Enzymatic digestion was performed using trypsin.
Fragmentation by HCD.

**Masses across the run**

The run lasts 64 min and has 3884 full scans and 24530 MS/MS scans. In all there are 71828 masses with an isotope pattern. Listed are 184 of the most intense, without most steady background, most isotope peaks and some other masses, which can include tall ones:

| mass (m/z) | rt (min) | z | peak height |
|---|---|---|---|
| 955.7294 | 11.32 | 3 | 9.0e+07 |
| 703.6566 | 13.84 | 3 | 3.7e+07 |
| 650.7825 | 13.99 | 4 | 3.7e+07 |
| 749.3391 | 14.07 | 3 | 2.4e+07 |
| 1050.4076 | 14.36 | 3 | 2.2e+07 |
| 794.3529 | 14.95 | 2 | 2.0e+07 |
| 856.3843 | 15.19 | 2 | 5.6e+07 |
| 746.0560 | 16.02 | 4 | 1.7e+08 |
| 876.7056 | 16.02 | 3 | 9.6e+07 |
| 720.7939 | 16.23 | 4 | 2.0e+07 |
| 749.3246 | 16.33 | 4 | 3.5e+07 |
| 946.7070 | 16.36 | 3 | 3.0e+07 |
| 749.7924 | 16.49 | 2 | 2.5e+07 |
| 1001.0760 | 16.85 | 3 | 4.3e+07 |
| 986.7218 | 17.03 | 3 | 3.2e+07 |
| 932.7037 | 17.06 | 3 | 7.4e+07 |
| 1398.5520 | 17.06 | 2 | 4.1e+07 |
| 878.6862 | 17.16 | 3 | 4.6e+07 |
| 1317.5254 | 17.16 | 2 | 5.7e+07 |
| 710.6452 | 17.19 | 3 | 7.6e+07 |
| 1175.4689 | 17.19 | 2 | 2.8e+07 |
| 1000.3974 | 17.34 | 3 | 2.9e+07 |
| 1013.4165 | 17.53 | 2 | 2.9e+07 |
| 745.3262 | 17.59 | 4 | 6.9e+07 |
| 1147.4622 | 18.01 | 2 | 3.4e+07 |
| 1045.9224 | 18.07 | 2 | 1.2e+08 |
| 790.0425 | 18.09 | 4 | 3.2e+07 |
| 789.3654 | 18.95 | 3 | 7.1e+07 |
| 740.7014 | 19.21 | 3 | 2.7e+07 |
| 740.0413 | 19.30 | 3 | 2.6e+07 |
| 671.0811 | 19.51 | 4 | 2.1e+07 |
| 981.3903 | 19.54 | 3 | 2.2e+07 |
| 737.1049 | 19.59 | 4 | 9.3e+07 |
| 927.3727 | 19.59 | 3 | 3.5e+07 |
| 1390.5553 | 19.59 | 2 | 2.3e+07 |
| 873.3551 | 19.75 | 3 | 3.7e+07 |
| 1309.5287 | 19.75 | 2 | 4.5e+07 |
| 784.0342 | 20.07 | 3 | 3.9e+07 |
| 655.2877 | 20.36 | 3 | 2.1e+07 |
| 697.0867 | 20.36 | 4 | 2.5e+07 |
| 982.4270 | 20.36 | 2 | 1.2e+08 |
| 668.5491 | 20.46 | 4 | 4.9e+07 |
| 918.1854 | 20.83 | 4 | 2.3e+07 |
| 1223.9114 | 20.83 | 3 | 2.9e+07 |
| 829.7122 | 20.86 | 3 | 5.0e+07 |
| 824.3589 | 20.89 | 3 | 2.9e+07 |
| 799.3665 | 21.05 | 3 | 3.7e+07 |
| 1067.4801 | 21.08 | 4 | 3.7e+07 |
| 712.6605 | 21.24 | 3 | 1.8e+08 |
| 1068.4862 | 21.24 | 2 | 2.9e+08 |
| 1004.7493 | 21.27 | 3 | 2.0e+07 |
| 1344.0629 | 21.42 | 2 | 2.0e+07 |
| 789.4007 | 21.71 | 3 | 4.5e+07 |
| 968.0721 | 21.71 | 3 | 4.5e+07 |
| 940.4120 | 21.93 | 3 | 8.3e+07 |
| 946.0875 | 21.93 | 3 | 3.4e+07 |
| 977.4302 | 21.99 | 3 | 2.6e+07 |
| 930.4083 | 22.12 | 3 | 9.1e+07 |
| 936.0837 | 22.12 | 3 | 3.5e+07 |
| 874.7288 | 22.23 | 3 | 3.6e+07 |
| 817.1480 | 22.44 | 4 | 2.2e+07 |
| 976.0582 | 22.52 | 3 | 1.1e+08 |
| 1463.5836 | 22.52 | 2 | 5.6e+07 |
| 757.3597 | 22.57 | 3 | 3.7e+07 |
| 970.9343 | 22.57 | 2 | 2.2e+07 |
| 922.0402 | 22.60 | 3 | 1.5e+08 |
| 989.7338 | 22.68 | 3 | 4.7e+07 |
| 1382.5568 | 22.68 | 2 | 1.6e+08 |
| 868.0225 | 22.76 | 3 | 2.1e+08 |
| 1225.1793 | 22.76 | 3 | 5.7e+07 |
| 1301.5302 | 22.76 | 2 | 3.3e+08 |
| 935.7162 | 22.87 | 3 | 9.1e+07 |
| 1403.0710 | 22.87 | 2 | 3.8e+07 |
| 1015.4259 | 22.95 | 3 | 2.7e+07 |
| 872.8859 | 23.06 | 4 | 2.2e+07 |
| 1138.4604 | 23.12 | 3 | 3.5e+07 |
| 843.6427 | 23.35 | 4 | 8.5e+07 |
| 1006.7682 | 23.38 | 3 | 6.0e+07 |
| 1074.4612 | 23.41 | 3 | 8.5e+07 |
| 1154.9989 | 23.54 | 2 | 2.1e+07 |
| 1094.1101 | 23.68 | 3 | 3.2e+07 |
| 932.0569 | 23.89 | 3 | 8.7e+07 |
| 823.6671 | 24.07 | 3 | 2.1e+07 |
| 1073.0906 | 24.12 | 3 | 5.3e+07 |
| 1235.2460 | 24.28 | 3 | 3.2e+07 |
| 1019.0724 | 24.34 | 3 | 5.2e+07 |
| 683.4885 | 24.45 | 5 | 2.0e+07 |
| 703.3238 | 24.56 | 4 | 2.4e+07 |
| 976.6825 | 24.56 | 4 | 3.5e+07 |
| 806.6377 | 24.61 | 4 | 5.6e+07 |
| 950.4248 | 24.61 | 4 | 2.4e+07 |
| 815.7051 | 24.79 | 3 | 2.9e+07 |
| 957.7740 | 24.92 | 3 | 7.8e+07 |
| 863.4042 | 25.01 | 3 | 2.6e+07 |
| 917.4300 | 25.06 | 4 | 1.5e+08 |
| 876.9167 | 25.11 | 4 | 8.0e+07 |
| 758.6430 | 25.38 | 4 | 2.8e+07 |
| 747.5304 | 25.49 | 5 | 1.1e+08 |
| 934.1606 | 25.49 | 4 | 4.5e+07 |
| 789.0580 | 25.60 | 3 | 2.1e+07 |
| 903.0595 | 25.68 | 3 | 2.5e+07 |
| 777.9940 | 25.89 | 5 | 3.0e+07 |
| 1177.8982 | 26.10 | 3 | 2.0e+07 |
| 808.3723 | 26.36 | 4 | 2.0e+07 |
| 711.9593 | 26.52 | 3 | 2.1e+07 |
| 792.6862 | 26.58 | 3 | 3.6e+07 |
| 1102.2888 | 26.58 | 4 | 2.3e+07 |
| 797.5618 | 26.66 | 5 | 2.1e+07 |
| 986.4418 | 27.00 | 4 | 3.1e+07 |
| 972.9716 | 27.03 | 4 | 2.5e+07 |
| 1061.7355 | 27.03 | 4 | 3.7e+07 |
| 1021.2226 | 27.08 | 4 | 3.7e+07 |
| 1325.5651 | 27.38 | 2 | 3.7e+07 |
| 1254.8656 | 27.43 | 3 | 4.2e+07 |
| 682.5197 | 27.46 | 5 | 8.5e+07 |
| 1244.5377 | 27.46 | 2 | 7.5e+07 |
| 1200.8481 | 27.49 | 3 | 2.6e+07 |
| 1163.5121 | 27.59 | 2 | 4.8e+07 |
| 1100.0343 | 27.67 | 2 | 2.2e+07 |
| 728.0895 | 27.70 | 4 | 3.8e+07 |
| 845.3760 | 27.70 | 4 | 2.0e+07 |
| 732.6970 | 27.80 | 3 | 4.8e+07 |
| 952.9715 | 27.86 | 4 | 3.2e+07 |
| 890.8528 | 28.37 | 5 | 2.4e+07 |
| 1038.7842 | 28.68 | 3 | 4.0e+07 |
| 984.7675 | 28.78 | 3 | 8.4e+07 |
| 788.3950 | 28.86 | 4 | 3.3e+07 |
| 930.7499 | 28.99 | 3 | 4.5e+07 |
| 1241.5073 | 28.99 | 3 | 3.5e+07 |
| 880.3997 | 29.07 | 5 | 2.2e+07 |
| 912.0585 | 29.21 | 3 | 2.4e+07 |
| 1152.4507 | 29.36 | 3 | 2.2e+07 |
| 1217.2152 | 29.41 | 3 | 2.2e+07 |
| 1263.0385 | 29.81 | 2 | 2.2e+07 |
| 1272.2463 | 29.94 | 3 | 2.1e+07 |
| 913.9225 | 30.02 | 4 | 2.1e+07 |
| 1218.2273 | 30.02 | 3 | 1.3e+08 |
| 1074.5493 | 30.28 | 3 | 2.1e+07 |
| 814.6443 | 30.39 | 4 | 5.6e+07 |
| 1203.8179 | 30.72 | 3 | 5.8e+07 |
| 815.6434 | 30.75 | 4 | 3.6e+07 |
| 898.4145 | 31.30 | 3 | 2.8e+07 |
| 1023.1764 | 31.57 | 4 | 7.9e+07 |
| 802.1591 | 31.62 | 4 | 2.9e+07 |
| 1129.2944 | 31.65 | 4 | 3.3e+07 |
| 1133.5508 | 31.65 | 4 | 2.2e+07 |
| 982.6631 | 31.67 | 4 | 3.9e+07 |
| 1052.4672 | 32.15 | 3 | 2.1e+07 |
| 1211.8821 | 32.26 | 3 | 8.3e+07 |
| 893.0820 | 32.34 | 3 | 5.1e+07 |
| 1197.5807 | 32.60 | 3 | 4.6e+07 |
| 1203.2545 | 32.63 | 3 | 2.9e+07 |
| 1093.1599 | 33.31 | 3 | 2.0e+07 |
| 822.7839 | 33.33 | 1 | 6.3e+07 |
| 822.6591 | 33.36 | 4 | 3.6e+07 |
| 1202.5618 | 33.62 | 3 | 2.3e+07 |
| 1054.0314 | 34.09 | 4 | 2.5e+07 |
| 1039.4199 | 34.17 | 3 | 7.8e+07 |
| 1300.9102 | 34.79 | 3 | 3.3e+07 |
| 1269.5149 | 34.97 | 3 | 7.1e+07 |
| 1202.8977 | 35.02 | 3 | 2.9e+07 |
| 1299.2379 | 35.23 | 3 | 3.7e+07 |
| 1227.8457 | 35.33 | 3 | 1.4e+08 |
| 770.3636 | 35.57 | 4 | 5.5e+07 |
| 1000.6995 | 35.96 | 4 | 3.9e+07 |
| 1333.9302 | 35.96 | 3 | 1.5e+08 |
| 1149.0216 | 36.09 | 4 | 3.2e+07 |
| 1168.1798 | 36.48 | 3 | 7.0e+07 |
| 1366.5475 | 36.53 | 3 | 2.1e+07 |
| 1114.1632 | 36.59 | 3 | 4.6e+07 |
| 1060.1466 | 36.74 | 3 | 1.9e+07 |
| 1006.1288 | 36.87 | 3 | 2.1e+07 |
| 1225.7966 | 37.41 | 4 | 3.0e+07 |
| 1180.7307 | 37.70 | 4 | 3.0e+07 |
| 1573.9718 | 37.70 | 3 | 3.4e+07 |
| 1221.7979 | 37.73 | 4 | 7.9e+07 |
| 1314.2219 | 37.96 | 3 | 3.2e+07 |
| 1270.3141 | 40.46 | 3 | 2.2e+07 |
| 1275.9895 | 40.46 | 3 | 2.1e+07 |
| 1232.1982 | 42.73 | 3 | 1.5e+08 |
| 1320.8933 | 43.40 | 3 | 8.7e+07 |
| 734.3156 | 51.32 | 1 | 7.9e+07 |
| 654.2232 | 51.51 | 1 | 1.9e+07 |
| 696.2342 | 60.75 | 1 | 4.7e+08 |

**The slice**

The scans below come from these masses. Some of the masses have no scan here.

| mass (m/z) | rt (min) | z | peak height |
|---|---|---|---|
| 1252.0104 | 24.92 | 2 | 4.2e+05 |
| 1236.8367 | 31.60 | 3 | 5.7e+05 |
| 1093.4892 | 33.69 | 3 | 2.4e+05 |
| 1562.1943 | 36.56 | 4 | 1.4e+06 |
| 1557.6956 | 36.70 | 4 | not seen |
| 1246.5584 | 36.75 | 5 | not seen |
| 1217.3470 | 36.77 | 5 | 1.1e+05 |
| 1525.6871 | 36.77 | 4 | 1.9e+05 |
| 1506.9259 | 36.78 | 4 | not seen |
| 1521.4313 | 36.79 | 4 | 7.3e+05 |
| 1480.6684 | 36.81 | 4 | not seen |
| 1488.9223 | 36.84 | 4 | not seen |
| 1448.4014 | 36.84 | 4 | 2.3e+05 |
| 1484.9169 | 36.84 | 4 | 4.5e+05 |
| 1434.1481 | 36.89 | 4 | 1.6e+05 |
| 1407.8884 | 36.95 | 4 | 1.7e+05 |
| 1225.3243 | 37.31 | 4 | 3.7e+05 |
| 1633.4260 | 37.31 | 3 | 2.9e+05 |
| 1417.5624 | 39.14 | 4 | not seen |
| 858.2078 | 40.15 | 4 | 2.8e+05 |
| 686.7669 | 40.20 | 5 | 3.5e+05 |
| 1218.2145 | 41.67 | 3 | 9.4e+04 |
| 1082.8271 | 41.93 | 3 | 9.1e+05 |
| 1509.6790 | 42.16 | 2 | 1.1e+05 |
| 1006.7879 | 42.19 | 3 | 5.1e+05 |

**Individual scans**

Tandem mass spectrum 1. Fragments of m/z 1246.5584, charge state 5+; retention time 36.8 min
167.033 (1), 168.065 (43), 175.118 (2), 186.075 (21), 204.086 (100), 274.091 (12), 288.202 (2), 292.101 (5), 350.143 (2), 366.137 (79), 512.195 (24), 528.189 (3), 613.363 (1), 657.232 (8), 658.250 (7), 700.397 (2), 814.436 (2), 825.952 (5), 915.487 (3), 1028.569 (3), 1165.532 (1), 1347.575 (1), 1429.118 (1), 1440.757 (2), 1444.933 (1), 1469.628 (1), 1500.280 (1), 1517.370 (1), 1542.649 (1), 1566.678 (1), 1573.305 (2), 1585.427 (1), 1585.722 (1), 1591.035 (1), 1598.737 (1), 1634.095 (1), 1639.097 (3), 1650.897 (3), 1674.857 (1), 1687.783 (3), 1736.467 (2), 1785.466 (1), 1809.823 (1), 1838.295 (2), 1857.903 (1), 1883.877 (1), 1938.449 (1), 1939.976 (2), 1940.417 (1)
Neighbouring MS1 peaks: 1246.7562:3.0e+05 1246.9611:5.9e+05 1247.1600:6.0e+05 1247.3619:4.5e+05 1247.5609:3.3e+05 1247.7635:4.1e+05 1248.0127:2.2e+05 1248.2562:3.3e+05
Best candidate: RSNYTPITNVPPEVTVLTNSPVELR with an N-glycan of about 3430 Da, composition not settled, taking the precursor as the M+2 isotope peak
Assignment confidence: 90%
Other possibilities: none
Matched peaks:
ion	m/z
HexNAc-2H2O oxonium	168.065
y1	175.118
HexNAc-H2O oxonium	186.075
HexNAc oxonium	204.086
NeuAc-H2O oxonium	274.091
y2	288.202
NeuAc oxonium	292.101
HexHexNAc oxonium	366.137
HexHexNAcFuc oxonium	512.195
Hex2HexNAc oxonium	528.189
y5	613.363
HexHexNAcNeuAc oxonium	657.232
y6	700.397
y7	814.436
y15^2+	825.952
y8	915.487
y9	1028.569
Y1^2+	1500.280
Y1+Fuc^2+	1573.305
y15	1650.897
Y2+Fuc^2+	1674.857

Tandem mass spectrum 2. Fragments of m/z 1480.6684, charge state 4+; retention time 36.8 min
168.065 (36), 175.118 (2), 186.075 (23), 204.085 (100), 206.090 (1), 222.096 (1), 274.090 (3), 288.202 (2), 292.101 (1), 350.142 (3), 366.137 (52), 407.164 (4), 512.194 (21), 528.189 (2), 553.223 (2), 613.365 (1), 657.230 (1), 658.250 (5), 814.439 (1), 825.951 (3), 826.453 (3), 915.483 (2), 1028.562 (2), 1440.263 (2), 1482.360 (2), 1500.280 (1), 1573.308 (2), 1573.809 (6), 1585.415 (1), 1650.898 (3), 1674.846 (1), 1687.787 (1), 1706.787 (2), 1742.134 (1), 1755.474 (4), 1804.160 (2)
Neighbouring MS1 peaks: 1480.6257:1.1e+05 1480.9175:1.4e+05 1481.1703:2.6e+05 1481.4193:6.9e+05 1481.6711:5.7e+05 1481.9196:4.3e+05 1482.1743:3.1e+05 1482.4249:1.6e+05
Best candidate: RSN(HexNAc7Hex6Fuc1NeuAc2)YTPITNVPPEVTVLTNSPVELR with an M+1 precursor
Assignment confidence: 90%
Other possibilities: none
Matched peaks:
ion	m/z
HexNAc-2H2O oxonium	168.065
y1	175.118
HexNAc-H2O oxonium	186.075
HexNAc oxonium	204.085
NeuAc-H2O oxonium	274.090
y2	288.202
NeuAc oxonium	292.101
HexHexNAc oxonium	366.137
HexHexNAcFuc oxonium	512.194
Hex2HexNAc oxonium	528.189
y5	613.365
HexHexNAcNeuAc oxonium	657.230
y7	814.439
y15^2+	825.951
y15^2+ 13C	826.453
y8	915.483
y9	1028.562
Y1^2+	1500.280
Y1+Fuc^2+	1573.308
Y1+Fuc^2+ 13C	1573.809
y15	1650.898
Y2+Fuc^2+	1674.846

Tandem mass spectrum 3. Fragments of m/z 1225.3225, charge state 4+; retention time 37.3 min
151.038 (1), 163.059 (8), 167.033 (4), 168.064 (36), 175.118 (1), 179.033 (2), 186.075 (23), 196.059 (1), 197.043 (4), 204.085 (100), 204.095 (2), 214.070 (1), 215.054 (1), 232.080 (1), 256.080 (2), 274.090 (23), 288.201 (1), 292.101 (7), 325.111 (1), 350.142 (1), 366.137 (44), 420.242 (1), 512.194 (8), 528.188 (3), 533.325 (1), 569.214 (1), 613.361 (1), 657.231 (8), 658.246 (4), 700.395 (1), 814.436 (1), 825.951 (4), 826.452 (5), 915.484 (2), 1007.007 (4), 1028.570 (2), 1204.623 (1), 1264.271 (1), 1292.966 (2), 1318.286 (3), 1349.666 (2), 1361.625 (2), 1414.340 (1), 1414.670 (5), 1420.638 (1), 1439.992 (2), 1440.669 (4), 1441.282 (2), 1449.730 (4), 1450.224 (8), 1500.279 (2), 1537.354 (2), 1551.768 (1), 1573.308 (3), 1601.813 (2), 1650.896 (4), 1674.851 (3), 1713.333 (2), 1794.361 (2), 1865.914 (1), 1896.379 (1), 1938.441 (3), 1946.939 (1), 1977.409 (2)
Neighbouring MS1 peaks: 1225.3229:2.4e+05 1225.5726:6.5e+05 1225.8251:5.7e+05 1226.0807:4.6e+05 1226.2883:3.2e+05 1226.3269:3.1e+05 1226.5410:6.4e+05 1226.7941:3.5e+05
Best candidate: RSN(HexNAc5Hex4Fuc1NeuAc1)YTPITNVPPEVTVLTNSPVELR with an M+1 precursor
Assignment confidence: 90%
Other possibilities: none
Matched peaks:
ion	m/z
HexNAc-2H2O oxonium	168.064
y1	175.118
HexNAc-H2O oxonium	186.075
HexNAc oxonium	204.085
NeuAc-H2O oxonium	274.090
y2	288.201
NeuAc oxonium	292.101
HexHexNAc oxonium	366.137
HexHexNAcFuc oxonium	512.194
Hex2HexNAc oxonium	528.188
y5	613.361
HexHexNAcNeuAc oxonium	657.231
y6	700.395
y7	814.436
y15^2+	825.951
y15^2+ 13C	826.452
y8	915.484
y9	1028.570
Y1^2+	1500.279
b14-NH3	1551.768
Y1+Fuc^2+	1573.308
Y2^2+	1601.813
y15	1650.896
Y2+Fuc^2+	1674.851

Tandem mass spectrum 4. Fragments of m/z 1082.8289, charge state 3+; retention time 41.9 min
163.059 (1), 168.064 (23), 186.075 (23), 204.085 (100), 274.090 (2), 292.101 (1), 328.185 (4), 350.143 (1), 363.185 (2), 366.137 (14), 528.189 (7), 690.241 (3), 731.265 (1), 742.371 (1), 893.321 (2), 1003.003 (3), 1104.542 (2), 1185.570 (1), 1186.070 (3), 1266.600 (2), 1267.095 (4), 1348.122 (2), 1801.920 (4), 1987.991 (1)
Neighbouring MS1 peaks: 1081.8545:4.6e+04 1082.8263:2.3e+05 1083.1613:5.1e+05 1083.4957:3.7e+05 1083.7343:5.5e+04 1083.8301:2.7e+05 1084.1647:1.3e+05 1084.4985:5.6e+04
Best candidate: VIDLWDLAQSANLTDK plus an N-glycan near 1445 Da; its composition is open
Assignment confidence: 90%
Other possibilities: none
Matched peaks:
ion	m/z
HexNAc-2H2O oxonium	168.064
HexNAc-H2O oxonium	186.075
HexNAc oxonium	204.085
b3	328.185
y3	363.185
HexHexNAc oxonium	366.137
Hex2HexNAc oxonium	528.189
b6	742.371
Y1^2+	1003.003
Y2^2+	1104.542
Y3^2+	1185.570
Y3^2+ 13C	1186.070
Y4^2+	1266.600
Y4^2+ 13C	1267.095
Y0	1801.920

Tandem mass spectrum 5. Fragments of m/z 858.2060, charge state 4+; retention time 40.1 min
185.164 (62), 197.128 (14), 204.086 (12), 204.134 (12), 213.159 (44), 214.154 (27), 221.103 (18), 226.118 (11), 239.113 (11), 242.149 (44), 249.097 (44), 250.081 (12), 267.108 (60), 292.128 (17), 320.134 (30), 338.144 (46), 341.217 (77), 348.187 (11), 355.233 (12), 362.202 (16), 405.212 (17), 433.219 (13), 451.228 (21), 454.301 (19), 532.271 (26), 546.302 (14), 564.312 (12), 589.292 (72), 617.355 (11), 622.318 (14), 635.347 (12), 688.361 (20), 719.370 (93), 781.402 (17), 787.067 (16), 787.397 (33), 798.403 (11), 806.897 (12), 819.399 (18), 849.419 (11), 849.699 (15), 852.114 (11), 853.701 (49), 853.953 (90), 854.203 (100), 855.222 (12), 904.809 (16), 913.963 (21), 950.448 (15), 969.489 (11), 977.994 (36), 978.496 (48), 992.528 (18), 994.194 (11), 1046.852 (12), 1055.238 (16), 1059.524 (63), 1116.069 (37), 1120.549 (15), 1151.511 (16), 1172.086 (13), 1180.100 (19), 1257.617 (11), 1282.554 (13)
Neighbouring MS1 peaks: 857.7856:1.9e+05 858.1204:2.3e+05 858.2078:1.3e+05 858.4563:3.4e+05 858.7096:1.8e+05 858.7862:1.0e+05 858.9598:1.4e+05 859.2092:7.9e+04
Best candidate: EHALLAYTLGVKQLIVGVNKMDSTEPPYSQK
Assignment confidence: 90%
Other possibilities: none
Matched peaks:
ion	m/z
b4^2+	226.118
a2	239.113
b2-H2O	249.097
b2	267.108
b3-H2O	320.134
b3	338.144
internal QLI	355.233
y3	362.202
b4-H2O	433.219
b4	451.228
internal QLIV	454.301
b5-H2O	546.302
b5	564.312
y5	622.318
b6	635.347
y6	719.370
b7	798.403
precursor-H2O^4+	853.701
precursor-NH3^4+	853.953
precursor-NH3^4+ 13C	854.203
y29^3+	1055.238
y10	1151.511
y11	1282.554

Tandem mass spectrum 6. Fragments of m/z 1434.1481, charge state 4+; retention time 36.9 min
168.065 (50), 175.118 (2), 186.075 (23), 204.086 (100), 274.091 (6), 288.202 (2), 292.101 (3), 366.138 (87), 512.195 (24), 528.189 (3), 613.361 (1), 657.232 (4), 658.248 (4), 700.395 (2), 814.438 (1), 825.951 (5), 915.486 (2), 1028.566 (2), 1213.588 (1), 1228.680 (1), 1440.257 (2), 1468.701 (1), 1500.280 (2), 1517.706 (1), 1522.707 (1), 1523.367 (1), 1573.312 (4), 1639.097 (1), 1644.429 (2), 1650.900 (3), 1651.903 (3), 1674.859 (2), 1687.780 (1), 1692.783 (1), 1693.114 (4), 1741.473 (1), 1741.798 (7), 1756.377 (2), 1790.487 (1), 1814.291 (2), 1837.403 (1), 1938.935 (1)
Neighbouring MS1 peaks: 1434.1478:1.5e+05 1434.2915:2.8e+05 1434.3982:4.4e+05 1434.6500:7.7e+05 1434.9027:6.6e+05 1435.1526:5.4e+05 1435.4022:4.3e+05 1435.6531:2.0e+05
Best candidate: RSNYTPITNVPPEVTVLTNSPVELR, glycosylated (about 2936 Da of glycan, composition uncertain), taking the precursor as the M+1 isotope peak
Assignment confidence: 90%
Other possibilities: none
Matched peaks:
ion	m/z
HexNAc-2H2O oxonium	168.065
y1	175.118
HexNAc-H2O oxonium	186.075
HexNAc oxonium	204.086
NeuAc-H2O oxonium	274.091
y2	288.202
NeuAc oxonium	292.101
HexHexNAc oxonium	366.138
HexHexNAcFuc oxonium	512.195
Hex2HexNAc oxonium	528.189
y5	613.361
HexHexNAcNeuAc oxonium	657.232
y6	700.395
y7	814.438
y15^2+	825.951
y8	915.486
y9	1028.566
y11	1228.680
Y1^2+	1500.280
Y1+Fuc^2+	1573.312
y15	1650.900
y15 13C	1651.903
Y2+Fuc^2+	1674.859

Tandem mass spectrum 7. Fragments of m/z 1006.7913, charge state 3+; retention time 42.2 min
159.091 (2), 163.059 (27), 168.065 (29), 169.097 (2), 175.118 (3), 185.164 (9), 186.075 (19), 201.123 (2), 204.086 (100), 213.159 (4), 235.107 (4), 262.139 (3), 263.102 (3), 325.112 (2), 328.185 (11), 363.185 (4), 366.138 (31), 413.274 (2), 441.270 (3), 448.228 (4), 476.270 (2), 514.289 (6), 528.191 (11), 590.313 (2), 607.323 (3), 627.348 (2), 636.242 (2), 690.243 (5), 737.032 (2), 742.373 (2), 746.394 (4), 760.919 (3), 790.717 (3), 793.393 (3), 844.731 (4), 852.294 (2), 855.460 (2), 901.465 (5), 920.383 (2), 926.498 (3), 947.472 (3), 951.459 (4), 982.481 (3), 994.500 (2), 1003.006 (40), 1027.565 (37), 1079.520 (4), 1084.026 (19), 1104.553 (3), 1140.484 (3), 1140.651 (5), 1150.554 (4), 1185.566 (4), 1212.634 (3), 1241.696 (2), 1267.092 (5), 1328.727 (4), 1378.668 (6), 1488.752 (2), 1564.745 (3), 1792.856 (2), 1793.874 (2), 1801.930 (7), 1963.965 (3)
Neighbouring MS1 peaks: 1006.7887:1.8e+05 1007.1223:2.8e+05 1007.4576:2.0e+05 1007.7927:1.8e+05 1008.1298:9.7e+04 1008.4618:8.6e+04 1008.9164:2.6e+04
Best candidate: VIDLWDLAQSAN(HexNAc2Hex5)LTDK
Assignment confidence: 90%
Other possibilities: none
Matched peaks:
ion	m/z
imm W	159.091
HexNAc-2H2O oxonium	168.065
a2	185.164
HexNAc-H2O oxonium	186.075
HexNAc oxonium	204.086
b2	213.159
y2	262.139
b3	328.185
y3	363.185
HexHexNAc oxonium	366.138
a4	413.274
b4	441.270
y4	476.270
Hex2HexNAc oxonium	528.191
y5	590.313
b5	627.348
b6	742.373
Y3^3+	790.717
Y4^3+	844.731
b7	855.460
Y0^2+	901.465
b8	926.498
y9	947.472
Y1^2+	1003.006
Y2^2+	1104.553
Y3^2+	1185.566
b11	1212.634
Y0	1801.930

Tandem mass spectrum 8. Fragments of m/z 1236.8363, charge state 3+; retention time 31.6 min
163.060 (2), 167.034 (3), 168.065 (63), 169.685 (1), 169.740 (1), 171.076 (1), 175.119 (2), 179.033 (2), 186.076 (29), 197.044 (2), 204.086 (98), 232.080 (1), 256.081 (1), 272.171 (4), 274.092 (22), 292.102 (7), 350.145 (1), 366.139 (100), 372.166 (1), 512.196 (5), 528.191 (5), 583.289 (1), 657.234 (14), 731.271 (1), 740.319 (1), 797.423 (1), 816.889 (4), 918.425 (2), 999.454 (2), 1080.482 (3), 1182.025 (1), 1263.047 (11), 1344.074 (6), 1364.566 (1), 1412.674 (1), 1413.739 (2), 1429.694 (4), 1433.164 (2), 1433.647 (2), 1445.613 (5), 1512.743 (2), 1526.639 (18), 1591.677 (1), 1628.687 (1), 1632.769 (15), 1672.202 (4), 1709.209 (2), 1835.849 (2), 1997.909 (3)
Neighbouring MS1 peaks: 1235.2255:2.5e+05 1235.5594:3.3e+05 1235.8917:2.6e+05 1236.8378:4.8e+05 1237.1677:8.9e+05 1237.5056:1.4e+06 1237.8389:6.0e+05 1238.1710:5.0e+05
Best candidate: SFHNFTLC(cam)YIK carrying about 2279 Da of N-glycan of unsettled composition
Assignment confidence: 90%
Other possibilities: none
Matched peaks:
ion	m/z
HexNAc-2H2O oxonium	168.065
HexNAc-H2O oxonium	186.076
HexNAc oxonium	204.086
NeuAc-H2O oxonium	274.092
NeuAc oxonium	292.102
HexHexNAc oxonium	366.139
b3	372.166
Hex2HexNAc oxonium	528.191
y4	583.289
HexHexNAcNeuAc oxonium	657.234
y6	797.423
Y1^2+	816.889
Y2^2+	918.425
Y3^2+	999.454
Y4^2+	1080.482
Y0	1429.694
Y1	1632.769
Y2	1835.849
Y3	1997.909

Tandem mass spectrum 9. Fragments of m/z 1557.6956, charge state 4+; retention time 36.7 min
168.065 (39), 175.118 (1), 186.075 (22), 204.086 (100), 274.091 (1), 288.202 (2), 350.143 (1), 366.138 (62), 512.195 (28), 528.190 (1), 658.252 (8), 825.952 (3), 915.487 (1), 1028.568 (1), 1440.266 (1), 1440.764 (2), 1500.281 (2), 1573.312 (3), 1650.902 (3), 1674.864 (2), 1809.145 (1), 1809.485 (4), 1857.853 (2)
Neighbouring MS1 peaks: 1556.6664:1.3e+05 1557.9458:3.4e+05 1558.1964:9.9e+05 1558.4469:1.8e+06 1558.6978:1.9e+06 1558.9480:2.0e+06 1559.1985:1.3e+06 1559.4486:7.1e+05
Best candidate: RSNYTPITNVPPEVTVLTNSPVELR, glycosylated (about 3430 Da of glycan, composition uncertain), taking the precursor as the M+1 isotope peak
Assignment confidence: 90%
Other possibilities: none
Matched peaks:
ion	m/z
HexNAc-2H2O oxonium	168.065
y1	175.118
HexNAc-H2O oxonium	186.075
HexNAc oxonium	204.086
NeuAc-H2O oxonium	274.091
y2	288.202
HexHexNAc oxonium	366.138
HexHexNAcFuc oxonium	512.195
Hex2HexNAc oxonium	528.190
y15^2+	825.952
y8	915.487
y9	1028.568
Y1^2+	1500.281
Y1+Fuc^2+	1573.312
y15	1650.902
Y2+Fuc^2+	1674.864

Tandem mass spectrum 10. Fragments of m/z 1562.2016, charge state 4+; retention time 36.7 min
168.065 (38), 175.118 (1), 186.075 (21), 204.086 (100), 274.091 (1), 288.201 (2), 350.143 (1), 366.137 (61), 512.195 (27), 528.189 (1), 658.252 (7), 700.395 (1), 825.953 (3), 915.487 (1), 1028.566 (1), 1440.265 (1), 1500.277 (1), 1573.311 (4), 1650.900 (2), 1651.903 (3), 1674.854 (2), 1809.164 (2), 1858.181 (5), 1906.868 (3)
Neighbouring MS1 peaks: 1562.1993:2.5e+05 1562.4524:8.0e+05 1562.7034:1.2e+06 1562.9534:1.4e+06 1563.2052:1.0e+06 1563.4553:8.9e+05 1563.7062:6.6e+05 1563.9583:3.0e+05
Best candidate: RSNYTPITNVPPEVTVLTNSPVELR, glycosylated (about 3447 Da of glycan, composition uncertain), taking the precursor as the M+2 isotope peak
Assignment confidence: 90%
Other possibilities: none
Matched peaks:
ion	m/z
HexNAc-2H2O oxonium	168.065
y1	175.118
HexNAc-H2O oxonium	186.075
HexNAc oxonium	204.086
NeuAc-H2O oxonium	274.091
y2	288.201
HexHexNAc oxonium	366.137
HexHexNAcFuc oxonium	512.195
Hex2HexNAc oxonium	528.189
y6	700.395
y15^2+	825.953
y8	915.487
y9	1028.566
Y1^2+	1500.277
Y1+Fuc^2+	1573.311
y15	1650.900
y15 13C	1651.903
Y2+Fuc^2+	1674.854

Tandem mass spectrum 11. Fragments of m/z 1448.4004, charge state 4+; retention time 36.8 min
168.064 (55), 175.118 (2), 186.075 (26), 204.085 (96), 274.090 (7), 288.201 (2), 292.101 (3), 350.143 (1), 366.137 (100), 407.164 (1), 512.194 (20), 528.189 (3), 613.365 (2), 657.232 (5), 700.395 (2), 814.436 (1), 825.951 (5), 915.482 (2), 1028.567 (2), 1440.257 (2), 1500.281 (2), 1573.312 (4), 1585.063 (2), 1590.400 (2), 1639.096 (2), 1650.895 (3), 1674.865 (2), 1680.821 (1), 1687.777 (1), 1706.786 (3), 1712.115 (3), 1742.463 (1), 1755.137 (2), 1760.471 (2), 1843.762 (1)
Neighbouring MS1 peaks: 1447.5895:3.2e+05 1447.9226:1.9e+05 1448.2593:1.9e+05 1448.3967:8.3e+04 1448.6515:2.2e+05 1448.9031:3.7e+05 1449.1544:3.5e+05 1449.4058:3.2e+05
Best candidate: RSN(HexNAc7Hex7Fuc1NeuAc1)YTPITNVPPEVTVLTNSPVELR with an M+1 precursor
Assignment confidence: 90%
Other possibilities: none
Matched peaks:
ion	m/z
HexNAc-2H2O oxonium	168.064
y1	175.118
HexNAc-H2O oxonium	186.075
HexNAc oxonium	204.085
NeuAc-H2O oxonium	274.090
y2	288.201
NeuAc oxonium	292.101
HexHexNAc oxonium	366.137
HexHexNAcFuc oxonium	512.194
Hex2HexNAc oxonium	528.189
y5	613.365
HexHexNAcNeuAc oxonium	657.232
y6	700.395
y7	814.436
y15^2+	825.951
y8	915.482
y9	1028.567
Y1^2+	1500.281
Y1+Fuc^2+	1573.312
y15	1650.895

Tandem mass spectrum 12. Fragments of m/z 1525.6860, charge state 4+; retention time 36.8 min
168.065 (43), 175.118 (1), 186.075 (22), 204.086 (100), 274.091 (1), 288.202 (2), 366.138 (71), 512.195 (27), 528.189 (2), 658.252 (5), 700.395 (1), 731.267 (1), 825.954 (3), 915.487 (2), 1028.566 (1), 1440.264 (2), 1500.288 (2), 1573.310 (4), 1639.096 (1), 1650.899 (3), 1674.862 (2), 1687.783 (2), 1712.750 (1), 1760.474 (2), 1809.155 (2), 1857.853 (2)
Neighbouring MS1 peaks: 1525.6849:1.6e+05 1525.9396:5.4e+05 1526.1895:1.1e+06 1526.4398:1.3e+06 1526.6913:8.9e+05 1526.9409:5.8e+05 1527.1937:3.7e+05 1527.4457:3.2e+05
Best candidate: RSNYTPITNVPPEVTVLTNSPVELR plus an N-glycan near 3301 Da; its composition is open, taking the precursor as the M+2 isotope peak
Assignment confidence: 90%
Other possibilities: none
Matched peaks:
ion	m/z
HexNAc-2H2O oxonium	168.065
y1	175.118
HexNAc-H2O oxonium	186.075
HexNAc oxonium	204.086
NeuAc-H2O oxonium	274.091
y2	288.202
HexHexNAc oxonium	366.138
HexHexNAcFuc oxonium	512.195
Hex2HexNAc oxonium	528.189
y6	700.395
y15^2+	825.954
y8	915.487
y9	1028.566
Y1^2+	1500.288
Y1+Fuc^2+	1573.310
y15	1650.899
Y2+Fuc^2+	1674.862

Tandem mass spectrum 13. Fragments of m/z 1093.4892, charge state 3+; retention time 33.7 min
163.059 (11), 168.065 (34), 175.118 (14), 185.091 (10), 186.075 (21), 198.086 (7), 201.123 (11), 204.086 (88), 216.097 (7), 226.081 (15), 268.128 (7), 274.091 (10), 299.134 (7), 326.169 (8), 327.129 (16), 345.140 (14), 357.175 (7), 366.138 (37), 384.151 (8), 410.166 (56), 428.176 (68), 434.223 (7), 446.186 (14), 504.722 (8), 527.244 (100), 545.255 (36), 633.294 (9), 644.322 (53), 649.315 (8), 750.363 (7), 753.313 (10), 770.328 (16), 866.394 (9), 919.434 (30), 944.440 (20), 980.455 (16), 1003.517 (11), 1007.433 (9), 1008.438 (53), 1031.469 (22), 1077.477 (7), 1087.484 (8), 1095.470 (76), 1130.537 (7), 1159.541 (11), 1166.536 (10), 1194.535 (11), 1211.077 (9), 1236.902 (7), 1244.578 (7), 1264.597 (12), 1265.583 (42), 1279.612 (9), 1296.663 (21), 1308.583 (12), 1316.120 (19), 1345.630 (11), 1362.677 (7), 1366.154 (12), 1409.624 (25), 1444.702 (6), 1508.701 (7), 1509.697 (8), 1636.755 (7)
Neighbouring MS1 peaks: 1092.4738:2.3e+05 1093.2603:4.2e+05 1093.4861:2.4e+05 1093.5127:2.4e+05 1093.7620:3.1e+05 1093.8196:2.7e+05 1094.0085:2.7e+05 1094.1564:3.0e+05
Best candidate: KPADDQDPIDALSGDLDSC(cam)PSTTETSQN(deam)TAK
Assignment confidence: 75%
Other possibilities: none
Matched peaks:
ion	m/z
y2-NH3	201.123
internal DPI	326.169
internal QN(deam)T-H2O	327.129
internal QN(deam)T	345.140
y4	434.223
internal ETSQ	446.186
b5	527.244
y5-NH3	545.255
y12^2+	633.294
y6	649.315
y7	750.363
b7	770.328
b19^2+	1007.433
b10-H2O	1077.477
precursor-H2O^3+	1087.484
b11	1166.536
y12	1265.583
b12	1279.612

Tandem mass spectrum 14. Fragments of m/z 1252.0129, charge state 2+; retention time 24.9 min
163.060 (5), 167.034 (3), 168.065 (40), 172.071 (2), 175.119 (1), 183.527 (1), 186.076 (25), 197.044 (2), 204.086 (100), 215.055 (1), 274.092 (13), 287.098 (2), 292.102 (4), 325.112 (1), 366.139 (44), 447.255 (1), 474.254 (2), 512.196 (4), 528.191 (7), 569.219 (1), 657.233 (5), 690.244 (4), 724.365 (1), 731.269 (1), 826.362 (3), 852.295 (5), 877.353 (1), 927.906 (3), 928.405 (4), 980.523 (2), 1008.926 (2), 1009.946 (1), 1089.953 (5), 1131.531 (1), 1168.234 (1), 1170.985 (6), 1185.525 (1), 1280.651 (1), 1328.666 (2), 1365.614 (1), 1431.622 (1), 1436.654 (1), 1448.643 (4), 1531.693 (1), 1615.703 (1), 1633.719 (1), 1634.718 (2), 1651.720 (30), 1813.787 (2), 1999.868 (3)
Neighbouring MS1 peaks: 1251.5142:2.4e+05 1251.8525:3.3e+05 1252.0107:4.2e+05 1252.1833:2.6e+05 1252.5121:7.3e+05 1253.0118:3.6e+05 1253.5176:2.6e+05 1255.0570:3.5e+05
Best candidate: NGDAYGFYNNSVK carrying about 1054 Da of N-glycan of unsettled composition
Assignment confidence: 90%
Other possibilities: none
Matched peaks:
ion	m/z
HexNAc-2H2O oxonium	168.065
b2	172.071
HexNAc-H2O oxonium	186.076
HexNAc oxonium	204.086
b3	287.098
HexHexNAc oxonium	366.139
y4	447.255
Hex2HexNAc oxonium	528.191
y6	724.365
Y1^2+	826.362
Y2^2+	927.906
Y2^2+ 13C	928.405
Y3^2+	1008.926
Y4^2+	1089.953
Y5^2+	1170.985
Y0	1448.643
Y1	1651.720

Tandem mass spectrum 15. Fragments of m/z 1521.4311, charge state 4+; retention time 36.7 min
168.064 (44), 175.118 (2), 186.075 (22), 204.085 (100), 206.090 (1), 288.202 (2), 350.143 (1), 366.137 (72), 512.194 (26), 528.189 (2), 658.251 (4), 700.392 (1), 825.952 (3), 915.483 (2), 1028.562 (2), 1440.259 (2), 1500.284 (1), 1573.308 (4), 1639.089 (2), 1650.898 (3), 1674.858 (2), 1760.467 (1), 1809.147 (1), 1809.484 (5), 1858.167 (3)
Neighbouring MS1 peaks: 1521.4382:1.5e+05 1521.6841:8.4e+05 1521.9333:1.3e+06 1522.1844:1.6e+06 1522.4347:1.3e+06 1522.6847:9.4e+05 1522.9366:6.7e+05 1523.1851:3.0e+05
Best candidate: RSNYTPITNVPPEVTVLTNSPVELR with an N-glycan of about 3285 Da, composition not settled, taking the precursor as the M+1 isotope peak
Assignment confidence: 90%
Other possibilities: none
Matched peaks:
ion	m/z
HexNAc-2H2O oxonium	168.064
y1	175.118
HexNAc-H2O oxonium	186.075
HexNAc oxonium	204.085
y2	288.202
HexHexNAc oxonium	366.137
HexHexNAcFuc oxonium	512.194
Hex2HexNAc oxonium	528.189
y6	700.392
y15^2+	825.952
y8	915.483
y9	1028.562
Y1^2+	1500.284
Y1+Fuc^2+	1573.308
y15	1650.898
Y2+Fuc^2+	1674.858

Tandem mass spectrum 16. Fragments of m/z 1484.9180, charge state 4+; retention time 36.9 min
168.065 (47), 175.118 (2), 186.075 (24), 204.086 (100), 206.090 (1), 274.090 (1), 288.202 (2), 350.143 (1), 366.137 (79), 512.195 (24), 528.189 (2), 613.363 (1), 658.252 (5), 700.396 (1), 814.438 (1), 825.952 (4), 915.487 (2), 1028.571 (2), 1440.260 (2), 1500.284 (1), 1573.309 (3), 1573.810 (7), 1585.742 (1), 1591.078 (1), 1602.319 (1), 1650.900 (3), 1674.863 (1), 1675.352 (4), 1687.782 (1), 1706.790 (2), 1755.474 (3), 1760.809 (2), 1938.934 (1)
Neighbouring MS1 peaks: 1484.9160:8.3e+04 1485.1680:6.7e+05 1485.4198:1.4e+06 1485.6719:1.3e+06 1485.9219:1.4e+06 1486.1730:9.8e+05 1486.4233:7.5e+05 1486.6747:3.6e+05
Best candidate: RSNYTPITNVPPEVTVLTNSPVELR with an N-glycan of about 3139 Da, composition not settled, taking the precursor as the M+1 isotope peak
Assignment confidence: 90%
Other possibilities: none
Matched peaks:
ion	m/z
HexNAc-2H2O oxonium	168.065
y1	175.118
HexNAc-H2O oxonium	186.075
HexNAc oxonium	204.086
NeuAc-H2O oxonium	274.090
y2	288.202
HexHexNAc oxonium	366.137
HexHexNAcFuc oxonium	512.195
Hex2HexNAc oxonium	528.189
y5	613.363
y6	700.396
y7	814.438
y15^2+	825.952
y8	915.487
y9	1028.571
Y1^2+	1500.284
Y1+Fuc^2+	1573.309
Y1+Fuc^2+ 13C	1573.810
y15	1650.900
Y2+Fuc^2+	1674.863
Y2+Fuc^2+ 13C	1675.352

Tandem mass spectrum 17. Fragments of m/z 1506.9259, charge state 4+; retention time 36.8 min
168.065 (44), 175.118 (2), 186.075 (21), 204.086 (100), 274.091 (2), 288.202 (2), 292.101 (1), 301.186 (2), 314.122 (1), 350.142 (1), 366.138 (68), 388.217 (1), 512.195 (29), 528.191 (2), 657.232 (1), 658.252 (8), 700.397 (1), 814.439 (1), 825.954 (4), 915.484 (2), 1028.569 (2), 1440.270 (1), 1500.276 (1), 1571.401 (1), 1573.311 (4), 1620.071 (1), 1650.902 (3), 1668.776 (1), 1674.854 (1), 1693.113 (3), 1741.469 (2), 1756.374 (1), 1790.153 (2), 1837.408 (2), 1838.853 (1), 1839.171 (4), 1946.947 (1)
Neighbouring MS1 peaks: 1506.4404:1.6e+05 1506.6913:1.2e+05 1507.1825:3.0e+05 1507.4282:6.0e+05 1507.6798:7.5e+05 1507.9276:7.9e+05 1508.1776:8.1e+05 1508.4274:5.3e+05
Best candidate: RSNYTPITNVPPEVTVLTNSPVELR plus an N-glycan near 3227 Da; its composition is open, taking the precursor as the M+1 isotope peak
Assignment confidence: 90%
Other possibilities: none
Matched peaks:
ion	m/z
HexNAc-2H2O oxonium	168.065
y1	175.118
HexNAc-H2O oxonium	186.075
HexNAc oxonium	204.086
NeuAc-H2O oxonium	274.091
y2	288.202
NeuAc oxonium	292.101
HexHexNAc oxonium	366.138
HexHexNAcFuc oxonium	512.195
Hex2HexNAc oxonium	528.191
HexHexNAcNeuAc oxonium	657.232
y6	700.397
y7	814.439
y15^2+	825.954
y8	915.484
y9	1028.569
Y1^2+	1500.276
Y1+Fuc^2+	1573.311
y15	1650.902
Y2+Fuc^2+	1674.854

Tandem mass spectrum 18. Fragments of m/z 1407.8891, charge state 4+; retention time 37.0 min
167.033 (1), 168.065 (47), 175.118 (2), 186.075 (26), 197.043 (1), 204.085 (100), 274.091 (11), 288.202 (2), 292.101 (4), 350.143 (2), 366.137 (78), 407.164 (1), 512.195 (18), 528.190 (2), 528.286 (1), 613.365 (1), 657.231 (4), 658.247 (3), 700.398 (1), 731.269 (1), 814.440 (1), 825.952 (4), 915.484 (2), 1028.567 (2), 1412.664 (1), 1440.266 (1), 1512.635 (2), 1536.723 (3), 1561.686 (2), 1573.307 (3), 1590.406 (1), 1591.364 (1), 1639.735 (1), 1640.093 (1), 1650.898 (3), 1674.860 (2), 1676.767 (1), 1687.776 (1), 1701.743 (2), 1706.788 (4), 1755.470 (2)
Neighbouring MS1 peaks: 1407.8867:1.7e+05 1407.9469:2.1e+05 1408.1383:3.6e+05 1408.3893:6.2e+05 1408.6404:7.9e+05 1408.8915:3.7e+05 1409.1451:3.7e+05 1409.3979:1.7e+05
Best candidate: RSN(HexNAc7Hex6Fuc1NeuAc1)YTPITNVPPEVTVLTNSPVELR with an M+1 precursor
Assignment confidence: 90%
Other possibilities: none
Matched peaks:
ion	m/z
HexNAc-2H2O oxonium	168.065
y1	175.118
HexNAc-H2O oxonium	186.075
HexNAc oxonium	204.085
NeuAc-H2O oxonium	274.091
y2	288.202
NeuAc oxonium	292.101
HexHexNAc oxonium	366.137
HexHexNAcFuc oxonium	512.195
Hex2HexNAc oxonium	528.190
y5	613.365
HexHexNAcNeuAc oxonium	657.231
y6	700.398
y7	814.440
y15^2+	825.952
y8	915.484
y9	1028.567
Y1+Fuc^2+	1573.307
y15	1650.898
Y2+Fuc^2+	1674.860

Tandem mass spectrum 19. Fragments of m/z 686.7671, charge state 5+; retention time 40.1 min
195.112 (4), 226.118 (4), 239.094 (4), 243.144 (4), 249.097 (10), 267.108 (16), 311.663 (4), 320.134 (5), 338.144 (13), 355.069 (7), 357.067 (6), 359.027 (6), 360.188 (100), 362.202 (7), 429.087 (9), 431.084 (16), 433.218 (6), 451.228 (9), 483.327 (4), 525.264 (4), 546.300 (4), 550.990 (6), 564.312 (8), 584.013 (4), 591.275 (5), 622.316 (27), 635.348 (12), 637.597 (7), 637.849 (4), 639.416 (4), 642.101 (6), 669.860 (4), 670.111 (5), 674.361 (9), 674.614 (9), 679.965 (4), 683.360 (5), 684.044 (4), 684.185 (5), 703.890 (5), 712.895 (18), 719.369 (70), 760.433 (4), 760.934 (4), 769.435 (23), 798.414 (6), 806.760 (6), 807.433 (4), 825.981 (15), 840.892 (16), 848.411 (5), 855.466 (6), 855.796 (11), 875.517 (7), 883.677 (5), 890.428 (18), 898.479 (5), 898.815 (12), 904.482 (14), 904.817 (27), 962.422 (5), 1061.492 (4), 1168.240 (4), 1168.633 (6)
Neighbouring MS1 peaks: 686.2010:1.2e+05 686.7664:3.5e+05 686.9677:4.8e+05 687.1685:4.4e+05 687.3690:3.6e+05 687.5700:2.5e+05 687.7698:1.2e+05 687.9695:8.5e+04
The same neutral mass as scan 5, in a different charge state and at about the same time. Recurring here: that scan's b4, b4^2+, b5, b6, b7, y3, y5 and y6.
Best candidate: EHALLAYTLGVKQLIVGVNKMDSTEPPYSQK
Assignment confidence: 99%
Other possibilities: none
Matched peaks:
ion	m/z
internal PP	195.112
b4^2+	226.118
internal NK	243.144
b2-H2O	249.097
b2	267.108
y5^2+	311.663
b3-H2O	320.134
b3	338.144
y6^2+	360.188
y3	362.202
b4-H2O	433.218
b4	451.228
internal KQLI	483.327
y4	525.264
b5-H2O	546.300
b15^3+	550.990
b5	564.312
b16^3+	584.013
y5	622.316
b6	635.348
precursor-NH3^5+	683.360
b13-H2O^2+	703.890
b13^2+	712.895
y6	719.369
b21^3+	760.433
b14^2+	769.435
b7	798.414
y22^3+	806.760
b15^2+	825.981
y15^2+	840.892
y7	848.411
b16^2+	875.517
y16^2+	890.428
b25^3+	904.482
b25^3+ 13C	904.817
b11	1168.633

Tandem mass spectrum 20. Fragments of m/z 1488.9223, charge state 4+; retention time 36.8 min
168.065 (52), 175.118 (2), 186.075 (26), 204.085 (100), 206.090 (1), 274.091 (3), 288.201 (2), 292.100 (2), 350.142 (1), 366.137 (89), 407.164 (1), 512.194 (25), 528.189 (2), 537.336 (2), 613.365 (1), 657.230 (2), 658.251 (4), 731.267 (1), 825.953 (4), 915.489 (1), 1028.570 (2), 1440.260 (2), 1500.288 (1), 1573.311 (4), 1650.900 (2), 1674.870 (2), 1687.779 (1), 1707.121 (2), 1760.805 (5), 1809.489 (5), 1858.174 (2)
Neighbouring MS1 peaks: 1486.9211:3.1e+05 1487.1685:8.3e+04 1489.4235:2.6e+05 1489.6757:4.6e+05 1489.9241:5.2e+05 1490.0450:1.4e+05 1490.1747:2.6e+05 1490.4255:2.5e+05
Best candidate: RSNYTPITNVPPEVTVLTNSPVELR with an N-glycan of about 3156 Da, composition not settled
Assignment confidence: 90%
Other possibilities: none
Matched peaks:
ion	m/z
HexNAc-2H2O oxonium	168.065
y1	175.118
HexNAc-H2O oxonium	186.075
HexNAc oxonium	204.085
y2	288.201
HexHexNAc oxonium	366.137
HexHexNAcFuc oxonium	512.194
Hex2HexNAc oxonium	528.189
y5	613.365
y15^2+	825.953
y8	915.489
y9	1028.570
Y1^2+	1500.288
Y1+Fuc^2+	1573.311
y15	1650.900

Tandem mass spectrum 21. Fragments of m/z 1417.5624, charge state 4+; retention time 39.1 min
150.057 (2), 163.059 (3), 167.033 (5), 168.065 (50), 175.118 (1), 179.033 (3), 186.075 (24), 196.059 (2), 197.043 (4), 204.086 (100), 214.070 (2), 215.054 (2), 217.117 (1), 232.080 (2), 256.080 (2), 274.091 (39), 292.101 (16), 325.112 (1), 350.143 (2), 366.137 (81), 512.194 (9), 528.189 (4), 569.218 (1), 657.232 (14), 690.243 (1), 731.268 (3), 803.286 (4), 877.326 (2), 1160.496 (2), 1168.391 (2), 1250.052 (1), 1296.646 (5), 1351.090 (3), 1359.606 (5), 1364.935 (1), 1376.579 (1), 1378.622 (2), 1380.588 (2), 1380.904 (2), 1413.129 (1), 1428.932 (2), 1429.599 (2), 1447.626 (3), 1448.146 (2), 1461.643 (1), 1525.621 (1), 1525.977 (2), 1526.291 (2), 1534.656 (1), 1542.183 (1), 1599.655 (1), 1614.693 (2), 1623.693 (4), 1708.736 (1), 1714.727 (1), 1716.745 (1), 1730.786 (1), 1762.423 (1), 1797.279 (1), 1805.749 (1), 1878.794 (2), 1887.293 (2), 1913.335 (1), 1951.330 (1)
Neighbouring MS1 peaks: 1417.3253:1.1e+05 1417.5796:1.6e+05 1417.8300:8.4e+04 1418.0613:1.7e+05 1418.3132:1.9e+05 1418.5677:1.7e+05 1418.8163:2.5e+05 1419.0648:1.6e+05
Best candidate: no peptide assigned

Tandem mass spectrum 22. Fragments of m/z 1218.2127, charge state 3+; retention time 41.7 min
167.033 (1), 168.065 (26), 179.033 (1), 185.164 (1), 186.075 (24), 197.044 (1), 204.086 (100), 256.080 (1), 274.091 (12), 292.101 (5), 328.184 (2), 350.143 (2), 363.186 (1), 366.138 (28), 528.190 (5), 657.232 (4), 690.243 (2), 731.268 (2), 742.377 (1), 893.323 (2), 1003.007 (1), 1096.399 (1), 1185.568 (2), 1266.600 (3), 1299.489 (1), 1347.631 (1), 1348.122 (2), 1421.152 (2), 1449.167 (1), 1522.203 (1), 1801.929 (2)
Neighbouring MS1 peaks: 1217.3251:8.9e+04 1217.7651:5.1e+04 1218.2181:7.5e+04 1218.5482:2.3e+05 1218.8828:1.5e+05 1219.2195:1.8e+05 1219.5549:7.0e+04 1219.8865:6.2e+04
Best candidate: VIDLWDLAQSANLTDK, glycosylated (about 1851 Da of glycan, composition uncertain)
Assignment confidence: 90%
Other possibilities: none
Matched peaks:
ion	m/z
HexNAc-2H2O oxonium	168.065
a2	185.164
HexNAc-H2O oxonium	186.075
HexNAc oxonium	204.086
b3	328.184
y3	363.186
HexHexNAc oxonium	366.138
Hex2HexNAc oxonium	528.190
b6	742.377
Y1^2+	1003.007
Y3^2+	1185.568
Y4^2+	1266.600
Y5^2+	1347.631
Y5^2+ 13C	1348.122
Y0	1801.929

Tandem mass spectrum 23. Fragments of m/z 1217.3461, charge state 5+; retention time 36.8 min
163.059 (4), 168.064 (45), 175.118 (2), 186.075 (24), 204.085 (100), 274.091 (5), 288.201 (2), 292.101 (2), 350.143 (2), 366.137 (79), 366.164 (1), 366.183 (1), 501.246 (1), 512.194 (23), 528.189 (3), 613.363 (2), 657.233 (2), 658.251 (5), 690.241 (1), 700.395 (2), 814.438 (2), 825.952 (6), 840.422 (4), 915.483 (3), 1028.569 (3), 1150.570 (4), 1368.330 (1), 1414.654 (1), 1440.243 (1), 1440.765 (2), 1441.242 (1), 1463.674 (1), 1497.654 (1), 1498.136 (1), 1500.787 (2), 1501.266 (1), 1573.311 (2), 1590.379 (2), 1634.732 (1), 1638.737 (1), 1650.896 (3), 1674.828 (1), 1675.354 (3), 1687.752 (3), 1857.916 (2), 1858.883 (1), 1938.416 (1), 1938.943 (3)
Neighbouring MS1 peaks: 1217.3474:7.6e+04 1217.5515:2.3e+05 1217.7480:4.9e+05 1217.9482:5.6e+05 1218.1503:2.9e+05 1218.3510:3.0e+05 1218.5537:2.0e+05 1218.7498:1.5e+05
Best candidate: unknown

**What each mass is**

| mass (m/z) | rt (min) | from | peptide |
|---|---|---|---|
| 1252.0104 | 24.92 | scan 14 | NGDAYGFYNNSVK plus an N-glycan near 1054 Da; its composition is open |
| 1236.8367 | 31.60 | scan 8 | SFHNFTLC(cam)YIK carrying about 2279 Da of N-glycan of unsettled composition |
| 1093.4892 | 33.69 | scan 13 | KPADDQDPIDALSGDLDSC(cam)PSTTETSQN(deam)TAK (uncertain) |
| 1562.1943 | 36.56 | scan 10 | RSNYTPITNVPPEVTVLTNSPVELR, glycosylated (about 3447 Da of glycan, composition uncertain), taking the precursor as the M+2 isotope peak |
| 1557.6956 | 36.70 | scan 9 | RSNYTPITNVPPEVTVLTNSPVELR carrying about 3430 Da of N-glycan of unsettled composition, taking the precursor as the M+1 isotope peak |
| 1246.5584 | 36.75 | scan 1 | RSNYTPITNVPPEVTVLTNSPVELR with an N-glycan of about 3430 Da, composition not settled, taking the precursor as the M+2 isotope peak |
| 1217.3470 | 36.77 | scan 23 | not assigned |
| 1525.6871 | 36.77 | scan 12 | RSNYTPITNVPPEVTVLTNSPVELR, glycosylated (about 3301 Da of glycan, composition uncertain), taking the precursor as the M+2 isotope peak |
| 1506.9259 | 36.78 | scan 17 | RSNYTPITNVPPEVTVLTNSPVELR, glycosylated (about 3227 Da of glycan, composition uncertain), taking the precursor as the M+1 isotope peak |
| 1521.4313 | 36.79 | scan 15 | RSNYTPITNVPPEVTVLTNSPVELR with an N-glycan of about 3285 Da, composition not settled, taking the precursor as the M+1 isotope peak |
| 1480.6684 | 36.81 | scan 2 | RSN(HexNAc7Hex6Fuc1NeuAc2)YTPITNVPPEVTVLTNSPVELR with an M+1 precursor |
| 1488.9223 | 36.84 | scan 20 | RSNYTPITNVPPEVTVLTNSPVELR carrying about 3156 Da of N-glycan of unsettled composition |
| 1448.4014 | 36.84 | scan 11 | RSN(HexNAc7Hex7Fuc1NeuAc1)YTPITNVPPEVTVLTNSPVELR with an M+1 precursor |
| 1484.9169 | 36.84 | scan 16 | RSNYTPITNVPPEVTVLTNSPVELR carrying about 3139 Da of N-glycan of unsettled composition, taking the precursor as the M+1 isotope peak |
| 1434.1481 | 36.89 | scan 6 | RSNYTPITNVPPEVTVLTNSPVELR with an N-glycan of about 2936 Da, composition not settled, taking the precursor as the M+1 isotope peak |
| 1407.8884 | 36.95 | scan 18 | RSN(HexNAc7Hex6Fuc1NeuAc1)YTPITNVPPEVTVLTNSPVELR with an M+1 precursor |
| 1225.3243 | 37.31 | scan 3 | RSN(HexNAc5Hex4Fuc1NeuAc1)YTPITNVPPEVTVLTNSPVELR with an M+1 precursor |
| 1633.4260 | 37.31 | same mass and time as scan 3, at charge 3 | RSN(HexNAc5Hex4Fuc1NeuAc1)YTPITNVPPEVTVLTNSPVELR with an M+1 precursor |
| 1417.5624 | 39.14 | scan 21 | not assigned |
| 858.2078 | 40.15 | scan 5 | EHALLAYTLGVKQLIVGVNKMDSTEPPYSQK |
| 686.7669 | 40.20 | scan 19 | EHALLAYTLGVKQLIVGVNKMDSTEPPYSQK |
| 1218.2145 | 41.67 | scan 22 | VIDLWDLAQSANLTDK carrying about 1851 Da of N-glycan of unsettled composition |
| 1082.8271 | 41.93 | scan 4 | VIDLWDLAQSANLTDK, glycosylated (about 1445 Da of glycan, composition uncertain) |
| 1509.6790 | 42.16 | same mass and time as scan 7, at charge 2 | VIDLWDLAQSAN(HexNAc2Hex5)LTDK |
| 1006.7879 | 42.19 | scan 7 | VIDLWDLAQSAN(HexNAc2Hex5)LTDK |